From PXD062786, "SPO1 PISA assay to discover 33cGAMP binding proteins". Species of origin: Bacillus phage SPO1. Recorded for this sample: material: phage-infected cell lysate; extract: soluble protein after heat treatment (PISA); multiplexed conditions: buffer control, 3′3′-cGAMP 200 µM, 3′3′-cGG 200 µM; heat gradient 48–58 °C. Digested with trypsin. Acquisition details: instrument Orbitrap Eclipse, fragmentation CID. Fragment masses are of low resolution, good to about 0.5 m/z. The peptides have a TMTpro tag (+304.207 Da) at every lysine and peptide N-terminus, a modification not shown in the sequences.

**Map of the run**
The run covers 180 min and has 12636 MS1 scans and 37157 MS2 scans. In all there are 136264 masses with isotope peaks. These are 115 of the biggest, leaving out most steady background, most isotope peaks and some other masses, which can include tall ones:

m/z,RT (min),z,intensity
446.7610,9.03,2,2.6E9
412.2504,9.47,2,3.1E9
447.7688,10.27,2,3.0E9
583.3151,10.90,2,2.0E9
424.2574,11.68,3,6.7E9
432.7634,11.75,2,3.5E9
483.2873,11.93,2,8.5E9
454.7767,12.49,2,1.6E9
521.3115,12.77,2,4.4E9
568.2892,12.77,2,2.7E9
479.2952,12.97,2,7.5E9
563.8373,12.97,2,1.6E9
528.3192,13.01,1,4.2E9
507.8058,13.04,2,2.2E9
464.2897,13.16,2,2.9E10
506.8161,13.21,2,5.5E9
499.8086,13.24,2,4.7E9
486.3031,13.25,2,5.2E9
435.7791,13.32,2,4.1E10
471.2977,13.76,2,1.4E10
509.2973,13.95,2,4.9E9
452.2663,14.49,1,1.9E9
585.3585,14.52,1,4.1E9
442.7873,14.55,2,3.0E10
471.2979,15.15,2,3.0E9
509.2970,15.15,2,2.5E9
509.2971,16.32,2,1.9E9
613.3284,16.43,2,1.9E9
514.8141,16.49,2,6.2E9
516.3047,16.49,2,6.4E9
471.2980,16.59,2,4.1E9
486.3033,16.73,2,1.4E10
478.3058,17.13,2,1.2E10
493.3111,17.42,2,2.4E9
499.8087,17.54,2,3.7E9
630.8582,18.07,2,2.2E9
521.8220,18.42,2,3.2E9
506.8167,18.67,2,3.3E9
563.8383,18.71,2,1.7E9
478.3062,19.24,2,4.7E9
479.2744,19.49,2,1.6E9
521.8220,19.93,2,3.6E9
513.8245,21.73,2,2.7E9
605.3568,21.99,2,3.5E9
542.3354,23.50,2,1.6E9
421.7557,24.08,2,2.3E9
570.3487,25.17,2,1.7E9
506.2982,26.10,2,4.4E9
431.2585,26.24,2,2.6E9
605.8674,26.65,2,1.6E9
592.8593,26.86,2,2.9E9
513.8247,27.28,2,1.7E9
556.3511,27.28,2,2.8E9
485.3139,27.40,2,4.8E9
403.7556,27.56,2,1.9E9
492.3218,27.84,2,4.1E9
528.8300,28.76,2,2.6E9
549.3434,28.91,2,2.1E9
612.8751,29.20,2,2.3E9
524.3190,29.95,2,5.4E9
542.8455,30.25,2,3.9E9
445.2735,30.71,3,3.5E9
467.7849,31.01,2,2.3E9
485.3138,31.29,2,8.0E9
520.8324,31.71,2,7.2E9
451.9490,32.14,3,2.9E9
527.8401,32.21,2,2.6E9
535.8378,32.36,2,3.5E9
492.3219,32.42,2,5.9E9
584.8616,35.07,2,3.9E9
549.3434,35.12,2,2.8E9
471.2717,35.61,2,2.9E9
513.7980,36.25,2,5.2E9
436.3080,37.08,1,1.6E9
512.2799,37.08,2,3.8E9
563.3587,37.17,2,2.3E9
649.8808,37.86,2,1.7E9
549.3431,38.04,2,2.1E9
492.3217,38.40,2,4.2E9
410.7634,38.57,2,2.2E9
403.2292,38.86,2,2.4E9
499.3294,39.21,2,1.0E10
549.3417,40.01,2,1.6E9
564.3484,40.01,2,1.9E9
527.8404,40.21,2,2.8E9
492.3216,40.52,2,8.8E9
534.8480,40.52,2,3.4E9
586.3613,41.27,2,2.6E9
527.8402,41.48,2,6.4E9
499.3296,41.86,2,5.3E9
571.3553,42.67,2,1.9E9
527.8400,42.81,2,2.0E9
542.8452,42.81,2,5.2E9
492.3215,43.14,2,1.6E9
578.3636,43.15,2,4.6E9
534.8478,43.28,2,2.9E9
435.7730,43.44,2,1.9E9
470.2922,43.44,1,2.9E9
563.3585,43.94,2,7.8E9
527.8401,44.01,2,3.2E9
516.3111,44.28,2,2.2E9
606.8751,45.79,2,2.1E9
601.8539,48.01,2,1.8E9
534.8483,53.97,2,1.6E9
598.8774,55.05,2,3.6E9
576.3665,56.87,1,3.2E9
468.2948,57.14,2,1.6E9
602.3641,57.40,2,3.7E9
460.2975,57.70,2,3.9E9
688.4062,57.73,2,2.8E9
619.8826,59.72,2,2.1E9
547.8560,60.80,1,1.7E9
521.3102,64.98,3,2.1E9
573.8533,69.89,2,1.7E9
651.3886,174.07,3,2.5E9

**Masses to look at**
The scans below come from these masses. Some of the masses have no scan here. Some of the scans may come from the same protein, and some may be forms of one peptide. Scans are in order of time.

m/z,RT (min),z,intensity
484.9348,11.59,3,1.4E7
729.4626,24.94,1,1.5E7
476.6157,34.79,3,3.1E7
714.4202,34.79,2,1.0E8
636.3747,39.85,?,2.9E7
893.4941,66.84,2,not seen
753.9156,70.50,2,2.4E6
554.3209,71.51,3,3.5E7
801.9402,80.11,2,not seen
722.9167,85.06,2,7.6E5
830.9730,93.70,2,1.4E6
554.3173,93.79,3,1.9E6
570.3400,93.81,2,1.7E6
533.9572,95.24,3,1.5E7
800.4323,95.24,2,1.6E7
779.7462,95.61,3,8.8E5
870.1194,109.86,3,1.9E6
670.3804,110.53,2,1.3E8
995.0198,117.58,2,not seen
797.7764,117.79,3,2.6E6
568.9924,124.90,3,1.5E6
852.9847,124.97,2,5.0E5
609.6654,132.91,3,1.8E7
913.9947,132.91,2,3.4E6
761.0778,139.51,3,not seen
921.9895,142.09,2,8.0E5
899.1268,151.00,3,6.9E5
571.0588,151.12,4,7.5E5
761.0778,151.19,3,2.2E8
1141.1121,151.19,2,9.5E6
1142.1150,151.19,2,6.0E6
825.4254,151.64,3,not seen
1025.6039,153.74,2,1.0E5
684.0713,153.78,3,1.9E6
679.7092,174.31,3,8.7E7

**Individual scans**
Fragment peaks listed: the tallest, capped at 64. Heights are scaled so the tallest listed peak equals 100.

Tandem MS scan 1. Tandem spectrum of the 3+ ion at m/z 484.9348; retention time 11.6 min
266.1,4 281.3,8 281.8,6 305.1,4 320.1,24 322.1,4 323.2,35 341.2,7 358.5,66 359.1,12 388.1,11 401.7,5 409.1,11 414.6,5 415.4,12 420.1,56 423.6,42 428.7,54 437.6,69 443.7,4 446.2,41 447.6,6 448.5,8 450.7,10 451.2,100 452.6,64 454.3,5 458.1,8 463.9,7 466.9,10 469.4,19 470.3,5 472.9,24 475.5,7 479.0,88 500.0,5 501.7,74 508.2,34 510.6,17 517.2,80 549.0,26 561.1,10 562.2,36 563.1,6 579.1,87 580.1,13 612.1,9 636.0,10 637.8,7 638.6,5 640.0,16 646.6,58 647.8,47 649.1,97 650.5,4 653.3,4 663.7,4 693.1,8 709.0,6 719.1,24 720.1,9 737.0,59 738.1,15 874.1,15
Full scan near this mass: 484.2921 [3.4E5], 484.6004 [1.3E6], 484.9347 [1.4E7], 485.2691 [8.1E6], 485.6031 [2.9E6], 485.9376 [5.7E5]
ID: DESTHQK
Reliability: near certain
Annotated peaks: y(3)++ = 358.5 | y(4)++ = 409.1 | b(1) = 420.1 | b(5)++ = 437.6 | y(1) = 451.2 | y(5)++ = 452.6 | p-H2O+++ = 479.0 | b(6)++ = 501.7 | y(6)++ = 517.2 | b(2) = 549.0 | y(2)-H2O = 561.1 | y(2) = 579.1 | y(2) 13C = 580.1 | b(3) = 636.0 | b(4)-H2O = 719.1 | b(4)-H2O 13C = 720.1 | b(4) = 737.0 | b(4) 13C = 738.1 | b(5) = 874.1

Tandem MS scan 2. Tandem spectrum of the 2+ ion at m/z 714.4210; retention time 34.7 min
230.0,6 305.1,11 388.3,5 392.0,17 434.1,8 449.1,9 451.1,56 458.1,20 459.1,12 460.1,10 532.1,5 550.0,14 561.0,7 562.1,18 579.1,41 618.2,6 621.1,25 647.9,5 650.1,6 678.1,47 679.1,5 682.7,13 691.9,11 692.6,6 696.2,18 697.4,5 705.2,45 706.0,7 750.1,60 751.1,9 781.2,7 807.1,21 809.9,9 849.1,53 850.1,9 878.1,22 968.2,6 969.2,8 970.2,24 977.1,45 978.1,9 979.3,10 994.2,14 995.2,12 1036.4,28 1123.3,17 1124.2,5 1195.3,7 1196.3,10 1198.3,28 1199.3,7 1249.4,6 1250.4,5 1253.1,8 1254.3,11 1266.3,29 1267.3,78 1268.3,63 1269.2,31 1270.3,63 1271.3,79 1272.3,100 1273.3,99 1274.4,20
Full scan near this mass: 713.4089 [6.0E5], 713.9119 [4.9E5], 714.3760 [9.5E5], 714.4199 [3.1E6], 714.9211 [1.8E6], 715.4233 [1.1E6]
ID: SGTAEVQK
Reliability: near certain
Annotated peaks: b(1) = 392.0 | y(1)-NH3 = 434.1 | b(2) = 449.1 | y(1) = 451.1 | b(3)-H2O = 532.1 | b(3) = 550.0 | y(2)-H2O = 561.0 | y(2)-NH3 = 562.1 | y(2) = 579.1 | b(4) = 621.1 | y(3) = 678.1 | y(3) 13C = 679.1 | p-H2O++ = 705.2 | b(5) = 750.1 | b(5) 13C = 751.1 | y(4) = 807.1 | b(6) = 849.1 | b(6) 13C = 850.1 | y(5) = 878.1 | b(7) = 977.1 | b(7) 13C = 978.1 | y(6) = 979.3 | y(7) = 1036.4

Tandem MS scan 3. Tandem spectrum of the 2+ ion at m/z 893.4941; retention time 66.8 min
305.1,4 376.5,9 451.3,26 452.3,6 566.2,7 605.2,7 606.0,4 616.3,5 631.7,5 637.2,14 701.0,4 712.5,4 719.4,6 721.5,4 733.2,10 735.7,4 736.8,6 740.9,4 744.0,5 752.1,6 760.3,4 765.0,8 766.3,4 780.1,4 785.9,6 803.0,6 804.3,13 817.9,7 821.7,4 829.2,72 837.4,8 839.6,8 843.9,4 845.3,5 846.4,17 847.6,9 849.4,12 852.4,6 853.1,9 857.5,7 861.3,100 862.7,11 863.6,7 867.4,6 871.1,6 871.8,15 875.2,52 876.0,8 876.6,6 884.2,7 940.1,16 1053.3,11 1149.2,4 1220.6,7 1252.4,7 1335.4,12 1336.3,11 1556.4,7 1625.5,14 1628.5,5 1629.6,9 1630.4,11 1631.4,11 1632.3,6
ID: ASAAQLSSEADK
Reliability: near certain
Annotated peaks: y(1) = 451.3 | y(1) 13C = 452.3 | y(2) = 566.2 | b(4) = 605.2 | y(3) = 637.2 | b(5) = 733.2 | y(4) = 766.3 | b(6)-NH3 = 829.2 | b(6) = 846.4 | y(5) = 853.1 | y(6) = 940.1 | y(7) = 1053.3 | b(10) = 1220.6 | y(9) = 1252.4 | b(11) = 1335.4 | b(11) 13C = 1336.3

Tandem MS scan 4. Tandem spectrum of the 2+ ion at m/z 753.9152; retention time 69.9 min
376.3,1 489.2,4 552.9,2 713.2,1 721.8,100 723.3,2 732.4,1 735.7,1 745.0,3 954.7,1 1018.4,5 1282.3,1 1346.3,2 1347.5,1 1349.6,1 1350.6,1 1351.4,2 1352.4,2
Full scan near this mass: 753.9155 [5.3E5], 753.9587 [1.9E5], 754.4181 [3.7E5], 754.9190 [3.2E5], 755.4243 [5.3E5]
ID: TM(ox)PNIQVVER
Reliability: toss-up
Annotated peaks: p-H2O++ = 745.0

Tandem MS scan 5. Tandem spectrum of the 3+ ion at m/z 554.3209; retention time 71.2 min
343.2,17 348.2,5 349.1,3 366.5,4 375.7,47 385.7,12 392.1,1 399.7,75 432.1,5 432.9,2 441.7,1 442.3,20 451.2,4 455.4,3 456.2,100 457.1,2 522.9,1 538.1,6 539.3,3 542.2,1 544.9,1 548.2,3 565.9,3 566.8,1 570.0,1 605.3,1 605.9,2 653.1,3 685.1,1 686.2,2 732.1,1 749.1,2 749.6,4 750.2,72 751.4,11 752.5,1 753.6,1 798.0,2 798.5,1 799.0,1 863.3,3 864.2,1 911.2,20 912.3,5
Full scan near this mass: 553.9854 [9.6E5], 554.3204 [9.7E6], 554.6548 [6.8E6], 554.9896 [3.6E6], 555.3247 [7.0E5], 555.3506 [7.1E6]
ID: AGHDIIPDSK
Reliability: near certain
Annotated peaks: b(4)++ = 343.2 | y(4)++ = 375.7 | b(5)++ = 399.7 | y(5)++ = 432.1 | y(1) = 451.2 | b(6)++ = 456.2 | y(2) = 538.1 | y(2) 13C = 539.3 | p-H2O+++ = 548.2 | y(3) = 653.1 | y(4) = 750.2 | y(4) 13C = 751.4 | y(5) = 863.3 | y(5) 13C = 864.2 | b(6) = 911.2 | b(6) 13C = 912.3

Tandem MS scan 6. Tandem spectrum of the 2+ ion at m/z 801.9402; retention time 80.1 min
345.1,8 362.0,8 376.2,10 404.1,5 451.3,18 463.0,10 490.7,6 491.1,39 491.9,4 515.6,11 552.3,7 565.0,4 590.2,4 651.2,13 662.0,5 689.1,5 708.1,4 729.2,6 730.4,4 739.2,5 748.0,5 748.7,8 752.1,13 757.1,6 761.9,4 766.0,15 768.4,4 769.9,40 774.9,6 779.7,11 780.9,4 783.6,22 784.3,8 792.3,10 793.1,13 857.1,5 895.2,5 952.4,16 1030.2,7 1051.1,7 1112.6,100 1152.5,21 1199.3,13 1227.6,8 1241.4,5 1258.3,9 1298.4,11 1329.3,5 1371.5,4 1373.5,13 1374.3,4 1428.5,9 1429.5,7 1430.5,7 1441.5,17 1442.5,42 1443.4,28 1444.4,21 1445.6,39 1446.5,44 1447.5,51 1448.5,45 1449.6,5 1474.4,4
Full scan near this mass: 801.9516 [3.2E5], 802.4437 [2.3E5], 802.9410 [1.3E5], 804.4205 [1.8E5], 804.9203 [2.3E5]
ID: GEPGTGNIVEAVR
Reliability: very likely
Annotated peaks: y(3) = 345.1 | b(1) = 362.0 | b(2) = 491.1 | b(2) 13C = 491.9 | y(7)-NH3 = 783.6 | p-H2O++ = 793.1 | y(11) = 1112.6

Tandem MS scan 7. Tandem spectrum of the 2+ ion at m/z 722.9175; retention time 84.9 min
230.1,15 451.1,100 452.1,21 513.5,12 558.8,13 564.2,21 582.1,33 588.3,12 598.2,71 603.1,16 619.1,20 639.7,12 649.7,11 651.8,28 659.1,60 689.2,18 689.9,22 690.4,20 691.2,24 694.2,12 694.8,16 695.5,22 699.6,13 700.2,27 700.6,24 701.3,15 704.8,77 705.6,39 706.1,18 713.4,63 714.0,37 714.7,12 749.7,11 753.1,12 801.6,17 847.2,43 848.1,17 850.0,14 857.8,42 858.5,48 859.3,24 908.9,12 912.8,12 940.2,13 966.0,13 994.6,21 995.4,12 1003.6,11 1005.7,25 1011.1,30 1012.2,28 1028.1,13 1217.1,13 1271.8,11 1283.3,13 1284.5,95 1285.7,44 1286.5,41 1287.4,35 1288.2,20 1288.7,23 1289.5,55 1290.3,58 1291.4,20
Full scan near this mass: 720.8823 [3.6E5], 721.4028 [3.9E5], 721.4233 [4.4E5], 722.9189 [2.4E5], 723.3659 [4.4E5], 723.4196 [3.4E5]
ID: no confident match

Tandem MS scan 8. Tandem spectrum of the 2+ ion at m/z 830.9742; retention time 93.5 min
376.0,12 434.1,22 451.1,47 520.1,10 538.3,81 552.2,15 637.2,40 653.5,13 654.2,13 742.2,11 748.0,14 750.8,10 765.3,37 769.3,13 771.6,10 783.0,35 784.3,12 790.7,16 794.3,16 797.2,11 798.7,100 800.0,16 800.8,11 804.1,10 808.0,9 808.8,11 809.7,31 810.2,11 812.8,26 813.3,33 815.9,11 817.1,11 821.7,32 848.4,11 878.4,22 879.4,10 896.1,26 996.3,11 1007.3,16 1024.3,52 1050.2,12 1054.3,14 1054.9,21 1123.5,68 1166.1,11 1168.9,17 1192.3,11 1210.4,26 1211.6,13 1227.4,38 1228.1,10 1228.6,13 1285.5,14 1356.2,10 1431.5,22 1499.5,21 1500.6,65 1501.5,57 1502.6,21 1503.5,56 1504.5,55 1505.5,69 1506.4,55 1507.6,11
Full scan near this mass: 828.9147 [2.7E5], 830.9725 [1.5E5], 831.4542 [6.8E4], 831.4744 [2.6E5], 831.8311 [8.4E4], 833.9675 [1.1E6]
ID: EGYELQVSK
Reliability: very likely
Other contenders: AGHDIIPDSK, long shot
Annotated peaks for the leading candidate: b(1) = 434.1 | y(1) = 451.1 | y(2)-H2O = 520.1 | y(2) = 538.3 | y(3) = 637.2 | b(3) = 654.2 | y(4) = 765.3 | b(4) = 783.0 | p-H2O++ = 821.7 | y(5) = 878.4 | y(5) 13C = 879.4 | b(5) = 896.1 | y(6) or b(6)-NH3 = 1007.3 | b(6) = 1024.3 | b(7) = 1123.5 | b(8)-H2O = 1192.3 | b(8) = 1210.4 | y(8) = 1227.4

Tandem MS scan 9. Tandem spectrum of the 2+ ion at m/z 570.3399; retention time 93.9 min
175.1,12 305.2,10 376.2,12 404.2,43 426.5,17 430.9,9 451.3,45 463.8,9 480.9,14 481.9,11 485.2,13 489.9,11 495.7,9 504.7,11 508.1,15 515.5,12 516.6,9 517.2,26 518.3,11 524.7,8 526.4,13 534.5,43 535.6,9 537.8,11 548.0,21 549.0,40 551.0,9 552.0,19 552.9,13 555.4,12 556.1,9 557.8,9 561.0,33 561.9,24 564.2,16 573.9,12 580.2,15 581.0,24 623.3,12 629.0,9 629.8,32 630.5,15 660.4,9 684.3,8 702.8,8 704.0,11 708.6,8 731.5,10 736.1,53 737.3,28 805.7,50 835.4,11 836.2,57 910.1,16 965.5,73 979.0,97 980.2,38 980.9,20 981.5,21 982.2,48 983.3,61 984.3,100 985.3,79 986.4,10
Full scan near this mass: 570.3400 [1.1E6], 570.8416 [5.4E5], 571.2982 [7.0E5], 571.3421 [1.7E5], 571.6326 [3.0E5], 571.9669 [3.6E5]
ID: VLGYVER
Reliability: likely
Annotated peaks: y(1) = 175.1 | a(1) = 376.2 | b(1) = 404.2 | b(2) = 517.2 | b(2) 13C = 518.3 | p-H2O++ = 561.0 | y(6) = 736.1 | b(6) = 965.5

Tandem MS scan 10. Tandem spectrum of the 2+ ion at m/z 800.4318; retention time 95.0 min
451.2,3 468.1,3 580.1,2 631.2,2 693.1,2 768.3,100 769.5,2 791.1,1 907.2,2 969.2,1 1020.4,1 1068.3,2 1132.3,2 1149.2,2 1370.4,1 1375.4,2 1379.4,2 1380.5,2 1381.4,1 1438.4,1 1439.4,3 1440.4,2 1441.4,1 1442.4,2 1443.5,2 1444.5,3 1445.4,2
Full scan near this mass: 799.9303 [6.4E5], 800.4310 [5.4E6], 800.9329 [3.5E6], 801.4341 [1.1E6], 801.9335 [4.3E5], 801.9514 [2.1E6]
ID: YYM(ox)ELEK
Reliability: very likely
Annotated peaks: y(1) = 451.2 | b(1) = 468.1 | y(2) = 580.1 | b(2) = 631.2 | b(4) = 907.2 | y(6) = 1132.3 | b(6) = 1149.2

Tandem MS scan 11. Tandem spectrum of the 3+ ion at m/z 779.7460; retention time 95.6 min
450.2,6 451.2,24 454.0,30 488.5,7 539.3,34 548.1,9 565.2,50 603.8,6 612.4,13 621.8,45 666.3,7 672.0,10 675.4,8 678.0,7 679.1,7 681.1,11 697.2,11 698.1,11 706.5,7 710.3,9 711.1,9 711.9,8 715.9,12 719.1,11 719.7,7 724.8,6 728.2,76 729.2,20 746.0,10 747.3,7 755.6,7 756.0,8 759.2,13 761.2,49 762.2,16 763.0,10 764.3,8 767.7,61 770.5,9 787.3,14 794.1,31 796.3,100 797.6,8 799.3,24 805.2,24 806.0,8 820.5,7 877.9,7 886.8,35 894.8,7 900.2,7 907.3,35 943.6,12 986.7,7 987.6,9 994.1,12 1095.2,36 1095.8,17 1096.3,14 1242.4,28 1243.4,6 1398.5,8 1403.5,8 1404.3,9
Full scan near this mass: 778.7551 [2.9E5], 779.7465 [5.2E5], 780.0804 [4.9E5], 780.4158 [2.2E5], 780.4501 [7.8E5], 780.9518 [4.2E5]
ID: GDGM(ox)IISTPTGSTAYNK
Reliability: near certain
Annotated peaks: y(1) = 451.2 | b(6)++ = 454.0 | b(8)-H2O++ = 539.3 | b(8)++ or y(2)-NH3 = 548.1 | y(2) = 565.2 | y(9)++ = 621.8 | y(10)++ = 672.0 | b(4) = 681.1 | b(12)-H2O++ or y(3)-H2O = 710.3 | y(11)++ = 715.9 | b(12)++ = 719.1 | y(3) = 728.2 | y(3) 13C = 729.2 | b(5) = 794.1 | b(14)-H2O++ = 796.3 | y(4) = 799.3 | b(14)++ = 805.2 | b(15)-H2O++ = 877.9 | b(15)++ = 886.8 | y(5) = 900.2 | b(6) = 907.3 | y(9) = 1242.4 | y(9) 13C = 1243.4

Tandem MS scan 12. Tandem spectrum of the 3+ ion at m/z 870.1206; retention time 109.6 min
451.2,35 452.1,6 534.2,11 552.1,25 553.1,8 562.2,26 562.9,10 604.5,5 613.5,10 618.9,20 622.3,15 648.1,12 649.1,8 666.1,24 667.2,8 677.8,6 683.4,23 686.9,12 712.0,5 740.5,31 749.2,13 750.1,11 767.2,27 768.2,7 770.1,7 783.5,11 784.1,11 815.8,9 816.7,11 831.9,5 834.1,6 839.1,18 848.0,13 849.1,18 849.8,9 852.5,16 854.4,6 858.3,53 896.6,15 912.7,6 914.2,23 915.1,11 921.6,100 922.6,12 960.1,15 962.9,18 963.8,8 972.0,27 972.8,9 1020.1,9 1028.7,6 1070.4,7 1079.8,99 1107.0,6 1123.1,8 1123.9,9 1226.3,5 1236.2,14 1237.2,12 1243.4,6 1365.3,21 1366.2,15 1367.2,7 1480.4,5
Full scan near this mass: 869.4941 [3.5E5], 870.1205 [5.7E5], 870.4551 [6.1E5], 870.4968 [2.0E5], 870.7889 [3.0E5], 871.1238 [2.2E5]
ID: GQDQVQYLEGGSQFTNTK
Reliability: near certain
Annotated peaks: y(1) = 451.2 | y(1) 13C = 452.1 | y(2)-H2O = 534.2 | y(2) = 552.1 | y(2) 13C = 553.1 | b(7)++ = 562.2 | y(9)++ = 622.3 | y(3)-H2O = 648.1 | y(3) = 666.1 | y(3) 13C = 667.2 | b(9)++ = 683.4 | y(10)++ = 686.9 | b(11)++ = 740.5 | y(4)-H2O = 749.2 | y(4) = 767.2 | y(4) 13C = 768.2 | b(12)++ = 783.5 | y(12)-H2O++ = 815.8 | b(13)++ = 848.0 | y(5) = 914.2 | y(5) 13C = 915.1 | b(14)++ = 921.6 | b(6) = 960.1 | b(15)-H2O++ = 962.9 | b(15)++ = 972.0 | b(16)++ = 1028.7 | b(17)-H2O++ = 1070.4 | b(17)++ = 1079.8 | y(17)++ = 1123.9 | y(9)-NH3 = 1226.3 | b(8) = 1236.2 | b(8) 13C = 1237.2 | y(9) = 1243.4 | b(9) = 1365.3 | b(9) 13C = 1366.2

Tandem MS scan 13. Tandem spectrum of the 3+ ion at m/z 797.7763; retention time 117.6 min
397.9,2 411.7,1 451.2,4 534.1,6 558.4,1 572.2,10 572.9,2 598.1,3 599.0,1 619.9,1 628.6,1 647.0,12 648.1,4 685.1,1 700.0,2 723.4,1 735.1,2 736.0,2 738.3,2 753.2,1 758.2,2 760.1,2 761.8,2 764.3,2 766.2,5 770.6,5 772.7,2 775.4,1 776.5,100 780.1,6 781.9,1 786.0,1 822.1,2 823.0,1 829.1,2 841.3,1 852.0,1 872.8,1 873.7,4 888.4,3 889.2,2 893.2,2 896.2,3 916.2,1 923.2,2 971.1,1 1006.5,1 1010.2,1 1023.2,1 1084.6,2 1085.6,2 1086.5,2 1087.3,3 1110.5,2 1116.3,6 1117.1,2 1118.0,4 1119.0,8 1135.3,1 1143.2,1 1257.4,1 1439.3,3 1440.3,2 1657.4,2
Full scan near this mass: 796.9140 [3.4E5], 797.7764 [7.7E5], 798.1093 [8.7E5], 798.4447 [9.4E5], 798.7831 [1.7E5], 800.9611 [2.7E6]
ID: TLQPGDQVILEASHM(ox)K
Reliability: near certain
Annotated peaks: y(1) = 451.2 | b(8)++ = 572.2 | y(2) = 598.1 | y(2) 13C = 599.0 | b(3) = 647.0 | b(3) 13C = 648.1 | y(3) = 735.1 | b(12)-H2O++ = 776.5 | y(5) = 893.2

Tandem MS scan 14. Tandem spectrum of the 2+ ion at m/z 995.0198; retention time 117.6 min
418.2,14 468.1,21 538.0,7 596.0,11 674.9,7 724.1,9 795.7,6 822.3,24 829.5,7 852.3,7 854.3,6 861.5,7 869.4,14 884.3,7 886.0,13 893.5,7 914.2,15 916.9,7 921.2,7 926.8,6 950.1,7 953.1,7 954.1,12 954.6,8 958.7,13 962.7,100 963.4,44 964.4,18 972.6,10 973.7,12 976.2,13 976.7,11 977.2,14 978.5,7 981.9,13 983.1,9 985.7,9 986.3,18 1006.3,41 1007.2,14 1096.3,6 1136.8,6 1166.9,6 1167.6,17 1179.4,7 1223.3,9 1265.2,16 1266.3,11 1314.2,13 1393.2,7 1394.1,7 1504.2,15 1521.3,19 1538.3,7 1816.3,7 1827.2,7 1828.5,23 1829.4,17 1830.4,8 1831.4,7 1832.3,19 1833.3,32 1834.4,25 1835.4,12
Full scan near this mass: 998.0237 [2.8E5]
ID: YQQSGDLAFGTVVSGR
Reliability: near certain
Annotated peaks: y(4) = 418.2 | b(1) = 468.1 | b(2) = 596.0 | b(3) = 724.1 | y(8) = 822.3 | y(9) = 893.5 | p-H2O++ = 985.7 | y(10) = 1006.3 | y(10) 13C = 1007.2 | b(7) = 1096.3 | b(8) = 1167.6

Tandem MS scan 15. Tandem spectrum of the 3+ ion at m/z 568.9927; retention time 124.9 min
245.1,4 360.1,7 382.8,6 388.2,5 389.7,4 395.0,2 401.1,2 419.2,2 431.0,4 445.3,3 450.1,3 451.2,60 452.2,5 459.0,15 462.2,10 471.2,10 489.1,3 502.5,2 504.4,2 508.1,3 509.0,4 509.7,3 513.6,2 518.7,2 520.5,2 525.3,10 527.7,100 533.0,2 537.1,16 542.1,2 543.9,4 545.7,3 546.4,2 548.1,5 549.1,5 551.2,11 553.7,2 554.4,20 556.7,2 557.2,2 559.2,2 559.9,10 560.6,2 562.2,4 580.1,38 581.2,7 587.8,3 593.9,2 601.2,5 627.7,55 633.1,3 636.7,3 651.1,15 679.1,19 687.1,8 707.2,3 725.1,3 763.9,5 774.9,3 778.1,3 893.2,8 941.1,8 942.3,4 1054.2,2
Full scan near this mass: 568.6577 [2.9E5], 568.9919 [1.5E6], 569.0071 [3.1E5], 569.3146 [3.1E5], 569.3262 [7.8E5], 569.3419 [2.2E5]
ID: GYSLSELAEK
Reliability: near certain
Annotated peaks: y(1) = 451.2 | y(1) 13C = 452.2 | b(6)-H2O++ = 462.2 | b(6)++ = 471.2 | b(2) = 525.3 | b(7)++ = 527.7 | b(8)-H2O++ = 554.4 | y(2)-H2O = 562.2 | y(2) = 580.1 | y(2) 13C = 581.2 | b(9)++ = 627.7 | y(3) = 651.1 | b(4)-H2O = 707.2 | b(4) = 725.1 | y(5) = 893.2 | b(6) = 941.1 | b(6) 13C = 942.3 | b(7) = 1054.2

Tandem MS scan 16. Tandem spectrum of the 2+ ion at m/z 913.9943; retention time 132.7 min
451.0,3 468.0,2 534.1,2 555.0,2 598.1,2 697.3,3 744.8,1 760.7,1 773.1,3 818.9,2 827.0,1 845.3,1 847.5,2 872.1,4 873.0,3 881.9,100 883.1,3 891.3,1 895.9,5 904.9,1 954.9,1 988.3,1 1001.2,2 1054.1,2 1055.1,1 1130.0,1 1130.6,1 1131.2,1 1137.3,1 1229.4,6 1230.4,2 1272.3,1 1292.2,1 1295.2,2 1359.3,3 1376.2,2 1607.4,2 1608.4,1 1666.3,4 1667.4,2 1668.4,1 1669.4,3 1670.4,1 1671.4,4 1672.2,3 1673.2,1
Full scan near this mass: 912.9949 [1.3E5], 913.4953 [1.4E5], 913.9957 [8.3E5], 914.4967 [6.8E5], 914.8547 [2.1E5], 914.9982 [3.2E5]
ID: YSAFVEEVM(ox)K
Reliability: very likely
Annotated peaks: y(1) = 451.0 | b(2) = 555.0 | y(3) = 697.3 | b(4) = 773.1 | b(5) = 872.1 | b(6) = 1001.2 | b(8) = 1229.4 | b(8) 13C = 1230.4

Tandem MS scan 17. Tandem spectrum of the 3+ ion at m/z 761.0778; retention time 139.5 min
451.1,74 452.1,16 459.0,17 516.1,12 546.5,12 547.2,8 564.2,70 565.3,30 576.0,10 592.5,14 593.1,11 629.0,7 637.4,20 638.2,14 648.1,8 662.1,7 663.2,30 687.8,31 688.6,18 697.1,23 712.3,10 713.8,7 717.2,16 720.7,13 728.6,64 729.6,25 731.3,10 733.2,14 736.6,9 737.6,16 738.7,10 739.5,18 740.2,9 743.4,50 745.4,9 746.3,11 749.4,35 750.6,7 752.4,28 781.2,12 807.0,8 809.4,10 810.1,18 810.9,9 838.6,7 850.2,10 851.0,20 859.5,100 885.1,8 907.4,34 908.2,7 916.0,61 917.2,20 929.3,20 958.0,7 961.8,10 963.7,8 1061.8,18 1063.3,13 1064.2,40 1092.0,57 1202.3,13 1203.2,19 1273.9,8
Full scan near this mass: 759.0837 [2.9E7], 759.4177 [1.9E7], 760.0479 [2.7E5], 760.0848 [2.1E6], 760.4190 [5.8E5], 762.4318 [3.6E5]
ID: SYDFAQSVATDEVLK
Reliability: near certain
Annotated peaks: y(1) = 451.1 | y(1) 13C = 452.1 | y(2)-NH3 = 547.2 | y(2) = 564.2 | y(2) 13C = 565.3 | b(9)++ = 637.4 | y(3) = 663.2 | b(10)++ = 687.8 | y(10)++ = 697.1 | y(11)++ = 733.2 | b(11)++ = 745.4 | b(12)++ = 810.1 | b(13)++ = 859.5 | y(5) = 907.4 | y(5) 13C = 908.2 | b(14)++ = 916.0 | b(8) = 1202.3

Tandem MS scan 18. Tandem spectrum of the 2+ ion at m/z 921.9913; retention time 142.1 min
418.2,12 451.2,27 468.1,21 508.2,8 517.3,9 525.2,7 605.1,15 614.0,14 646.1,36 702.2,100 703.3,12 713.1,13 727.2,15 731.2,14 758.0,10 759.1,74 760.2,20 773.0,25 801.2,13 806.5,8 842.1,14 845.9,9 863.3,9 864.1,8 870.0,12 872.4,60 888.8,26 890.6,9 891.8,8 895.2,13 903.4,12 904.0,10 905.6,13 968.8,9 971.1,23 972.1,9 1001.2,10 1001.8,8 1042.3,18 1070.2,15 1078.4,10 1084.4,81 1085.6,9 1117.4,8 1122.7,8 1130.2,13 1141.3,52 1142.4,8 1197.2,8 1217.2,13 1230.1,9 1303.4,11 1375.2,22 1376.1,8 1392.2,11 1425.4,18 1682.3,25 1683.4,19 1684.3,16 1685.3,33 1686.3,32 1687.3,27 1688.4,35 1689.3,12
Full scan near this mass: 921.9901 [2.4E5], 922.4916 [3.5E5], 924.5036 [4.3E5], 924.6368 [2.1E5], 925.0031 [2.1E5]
Relative to scan 16, the neutral mass is about 15.99 Da heavier. The peaks in common include scan 16's b(4), b(5), b(6) and y(1). Shifted by that mass: that scan's y(3) to 713.1.
ID: YSAFVEEVM(diox)K
Reliability: very likely
Annotated peaks: y(1) = 451.2 | b(1) = 468.1 | y(2) = 614.0 | y(3) = 713.1 | b(4) = 773.0 | y(4) = 842.1 | b(5) = 872.4 | y(5) = 971.1 | y(5) 13C = 972.1 | b(6) = 1001.2 | y(6) = 1070.2 | b(7) = 1130.2 | y(7) = 1217.2 | y(9) = 1375.2 | y(9) 13C = 1376.1 | b(9) = 1392.2

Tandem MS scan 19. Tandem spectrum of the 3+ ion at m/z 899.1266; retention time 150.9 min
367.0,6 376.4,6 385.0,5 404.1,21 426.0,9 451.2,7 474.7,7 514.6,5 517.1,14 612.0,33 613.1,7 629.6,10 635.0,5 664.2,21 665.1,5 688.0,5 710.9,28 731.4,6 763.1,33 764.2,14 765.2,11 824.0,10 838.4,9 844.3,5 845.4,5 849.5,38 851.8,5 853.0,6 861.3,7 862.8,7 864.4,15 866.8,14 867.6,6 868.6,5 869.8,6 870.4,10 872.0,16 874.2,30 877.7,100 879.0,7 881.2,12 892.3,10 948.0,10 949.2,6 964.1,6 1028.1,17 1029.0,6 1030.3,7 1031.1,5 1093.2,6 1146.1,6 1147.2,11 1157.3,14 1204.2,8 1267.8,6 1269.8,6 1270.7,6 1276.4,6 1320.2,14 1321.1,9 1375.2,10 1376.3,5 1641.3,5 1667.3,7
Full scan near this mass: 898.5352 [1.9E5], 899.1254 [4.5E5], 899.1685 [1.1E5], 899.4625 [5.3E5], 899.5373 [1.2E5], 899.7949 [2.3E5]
ID: VIFVEPGTEVYEGM(ox)IVGEHNR
Reliability: near certain
Annotated peaks: b(1) = 404.1 | y(3) = 426.0 | y(9)++ = 514.6 | b(2) = 517.1 | y(5) = 612.0 | y(5) 13C = 613.1 | b(3) = 664.2 | b(3) 13C = 665.1 | y(6) = 710.9 | b(4) = 763.1 | b(4) 13C = 764.2 | y(7) = 824.0 | b(13)++ = 862.8 | a(5) = 864.4 | b(5)-H2O = 874.2 | b(5) = 892.3 | y(9) = 1028.1 | y(9) 13C = 1029.0 | y(10) = 1157.3 | b(19)++ = 1204.2 | b(9) = 1276.4 | y(11) = 1320.2 | y(11) 13C = 1321.1

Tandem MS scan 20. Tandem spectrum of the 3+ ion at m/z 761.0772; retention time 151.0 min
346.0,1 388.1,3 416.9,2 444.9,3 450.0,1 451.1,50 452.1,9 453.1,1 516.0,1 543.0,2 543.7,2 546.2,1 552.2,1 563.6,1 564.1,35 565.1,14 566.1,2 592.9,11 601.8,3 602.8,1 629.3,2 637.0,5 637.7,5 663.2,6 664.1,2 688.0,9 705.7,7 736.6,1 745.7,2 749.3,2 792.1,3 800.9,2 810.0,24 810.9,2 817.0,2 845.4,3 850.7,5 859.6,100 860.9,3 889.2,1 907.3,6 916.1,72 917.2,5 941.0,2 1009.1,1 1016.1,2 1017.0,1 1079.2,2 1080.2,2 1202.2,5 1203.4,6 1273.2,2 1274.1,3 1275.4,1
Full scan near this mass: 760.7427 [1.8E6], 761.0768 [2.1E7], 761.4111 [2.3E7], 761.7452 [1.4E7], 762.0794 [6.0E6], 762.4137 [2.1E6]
The same precursor as scan 17, but 11 min later. Shared peaks include that scan's b(10)++, b(12)++, b(13)++, b(14)++, y(1), y(2), y(3) and y(5).
ID: SYDFAQSVATDEVLK
Reliability: near certain
Annotated peaks: y(1) = 451.1 | y(1) 13C = 452.1 | y(2) = 564.1 | y(2) 13C = 565.1 | b(8)-H2O++ = 592.9 | b(8)++ = 601.8 | b(9)++ = 637.0 | y(3) = 663.2 | y(3) 13C = 664.1 | b(10)++ = 688.0 | y(4) = 792.1 | b(12)-H2O++ = 800.9 | b(12)++ = 810.0 | b(13)++ = 859.6 | y(5) = 907.3 | b(14)++ = 916.1

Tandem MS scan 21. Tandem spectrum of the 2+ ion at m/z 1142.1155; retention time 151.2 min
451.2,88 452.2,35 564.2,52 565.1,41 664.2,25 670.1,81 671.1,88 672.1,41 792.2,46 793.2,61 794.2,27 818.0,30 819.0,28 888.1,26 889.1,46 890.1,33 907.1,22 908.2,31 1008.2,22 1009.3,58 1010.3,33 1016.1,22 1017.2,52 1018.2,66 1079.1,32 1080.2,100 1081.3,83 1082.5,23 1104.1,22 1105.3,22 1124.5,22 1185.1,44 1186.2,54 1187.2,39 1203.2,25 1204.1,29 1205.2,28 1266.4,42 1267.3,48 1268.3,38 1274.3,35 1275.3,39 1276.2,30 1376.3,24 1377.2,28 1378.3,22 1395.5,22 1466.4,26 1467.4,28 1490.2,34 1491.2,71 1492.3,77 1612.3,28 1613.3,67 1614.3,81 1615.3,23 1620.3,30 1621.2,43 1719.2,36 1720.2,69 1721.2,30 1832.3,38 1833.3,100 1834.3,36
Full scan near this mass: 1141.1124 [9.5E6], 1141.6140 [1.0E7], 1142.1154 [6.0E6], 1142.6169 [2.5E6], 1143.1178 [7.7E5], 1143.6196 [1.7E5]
ID: SYDFAQSVATDEVLK via the M+2 peak
Reliability: very likely
Other contenders: SYDFAQ(deam)SVATDEVLK via the M+1 peak, long shot
Annotated peaks for the leading candidate: y(1) = 451.2 | y(1) 13C = 452.2 | y(2) = 564.2 | b(3) = 670.1 | y(4) = 792.2 | b(5) = 888.1 | y(5) = 907.1 | y(6) = 1008.2 | b(6) = 1016.1 | y(7) = 1079.1

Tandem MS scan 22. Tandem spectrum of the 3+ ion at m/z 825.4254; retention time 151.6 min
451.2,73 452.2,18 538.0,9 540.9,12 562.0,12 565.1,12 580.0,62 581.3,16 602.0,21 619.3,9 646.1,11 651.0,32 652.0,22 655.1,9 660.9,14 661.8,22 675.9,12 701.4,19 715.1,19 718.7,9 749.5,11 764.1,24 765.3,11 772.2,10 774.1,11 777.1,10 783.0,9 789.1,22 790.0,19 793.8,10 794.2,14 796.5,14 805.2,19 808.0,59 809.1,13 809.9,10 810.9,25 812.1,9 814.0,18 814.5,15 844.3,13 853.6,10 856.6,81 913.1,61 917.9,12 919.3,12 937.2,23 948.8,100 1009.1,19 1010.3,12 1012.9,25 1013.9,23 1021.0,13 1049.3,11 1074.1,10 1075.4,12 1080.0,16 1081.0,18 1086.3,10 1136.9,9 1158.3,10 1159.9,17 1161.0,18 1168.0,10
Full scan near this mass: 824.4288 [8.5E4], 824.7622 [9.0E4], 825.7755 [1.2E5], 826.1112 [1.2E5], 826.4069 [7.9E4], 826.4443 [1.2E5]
ID: no confident match

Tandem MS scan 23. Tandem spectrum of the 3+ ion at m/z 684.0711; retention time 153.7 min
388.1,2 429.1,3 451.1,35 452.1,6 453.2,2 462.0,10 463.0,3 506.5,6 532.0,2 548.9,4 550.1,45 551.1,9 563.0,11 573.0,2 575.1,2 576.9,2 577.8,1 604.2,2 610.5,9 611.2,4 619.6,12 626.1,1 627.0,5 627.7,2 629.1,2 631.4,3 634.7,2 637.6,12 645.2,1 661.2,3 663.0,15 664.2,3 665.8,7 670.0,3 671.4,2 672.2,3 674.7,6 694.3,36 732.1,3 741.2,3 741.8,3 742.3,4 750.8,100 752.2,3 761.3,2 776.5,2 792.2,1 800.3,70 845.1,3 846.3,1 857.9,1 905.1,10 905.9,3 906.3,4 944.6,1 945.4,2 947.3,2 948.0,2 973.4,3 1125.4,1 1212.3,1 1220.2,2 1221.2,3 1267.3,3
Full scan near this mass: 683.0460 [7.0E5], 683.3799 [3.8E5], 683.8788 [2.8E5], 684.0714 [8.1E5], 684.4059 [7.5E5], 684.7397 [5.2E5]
ID: LNAEIQGDELIVK
Reliability: near certain
Annotated peaks: y(1) = 451.1 | y(1) 13C = 452.1 | b(7)-H2O++ = 506.5 | y(2) = 550.1 | y(2) 13C = 551.1 | a(3) = 575.1 | b(9)++ = 637.6 | y(3) = 663.0 | b(10)++ = 694.3 | b(4) = 732.1 | b(11)++ = 750.8 | b(12)++ = 800.3 | b(5) = 845.1 | y(5) = 905.1 | b(6) = 973.4

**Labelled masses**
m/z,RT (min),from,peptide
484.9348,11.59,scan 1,DESTHQK
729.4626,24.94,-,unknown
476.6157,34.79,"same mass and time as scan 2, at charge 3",SGTAEVQK
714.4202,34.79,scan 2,SGTAEVQK
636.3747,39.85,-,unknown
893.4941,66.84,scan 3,ASAAQLSSEADK
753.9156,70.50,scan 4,TM(ox)PNIQVVER (uncertain)
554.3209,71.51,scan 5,AGHDIIPDSK
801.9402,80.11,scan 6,GEPGTGNIVEAVR
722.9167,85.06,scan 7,unknown
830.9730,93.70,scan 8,EGYELQVSK
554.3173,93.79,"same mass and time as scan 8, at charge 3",EGYELQVSK
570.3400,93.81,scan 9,VLGYVER (uncertain)
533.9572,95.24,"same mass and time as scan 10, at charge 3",YYM(ox)ELEK
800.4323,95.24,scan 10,YYM(ox)ELEK
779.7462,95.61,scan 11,GDGM(ox)IISTPTGSTAYNK
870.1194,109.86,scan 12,GQDQVQYLEGGSQFTNTK
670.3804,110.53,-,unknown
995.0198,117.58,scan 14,YQQSGDLAFGTVVSGR
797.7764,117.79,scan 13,TLQPGDQVILEASHM(ox)K
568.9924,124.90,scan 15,GYSLSELAEK
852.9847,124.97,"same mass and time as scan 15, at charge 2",GYSLSELAEK
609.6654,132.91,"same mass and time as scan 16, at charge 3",YSAFVEEVM(ox)K
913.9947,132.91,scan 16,YSAFVEEVM(ox)K
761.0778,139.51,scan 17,SYDFAQSVATDEVLK
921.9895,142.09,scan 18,YSAFVEEVM(diox)K
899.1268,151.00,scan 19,VIFVEPGTEVYEGM(ox)IVGEHNR
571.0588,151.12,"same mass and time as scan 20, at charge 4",SYDFAQSVATDEVLK
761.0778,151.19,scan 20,SYDFAQSVATDEVLK
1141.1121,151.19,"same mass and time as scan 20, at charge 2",SYDFAQSVATDEVLK
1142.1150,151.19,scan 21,SYDFAQSVATDEVLK via the M+2 peak
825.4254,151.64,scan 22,unknown
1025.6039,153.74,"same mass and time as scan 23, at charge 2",LNAEIQGDELIVK
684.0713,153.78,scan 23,LNAEIQGDELIVK
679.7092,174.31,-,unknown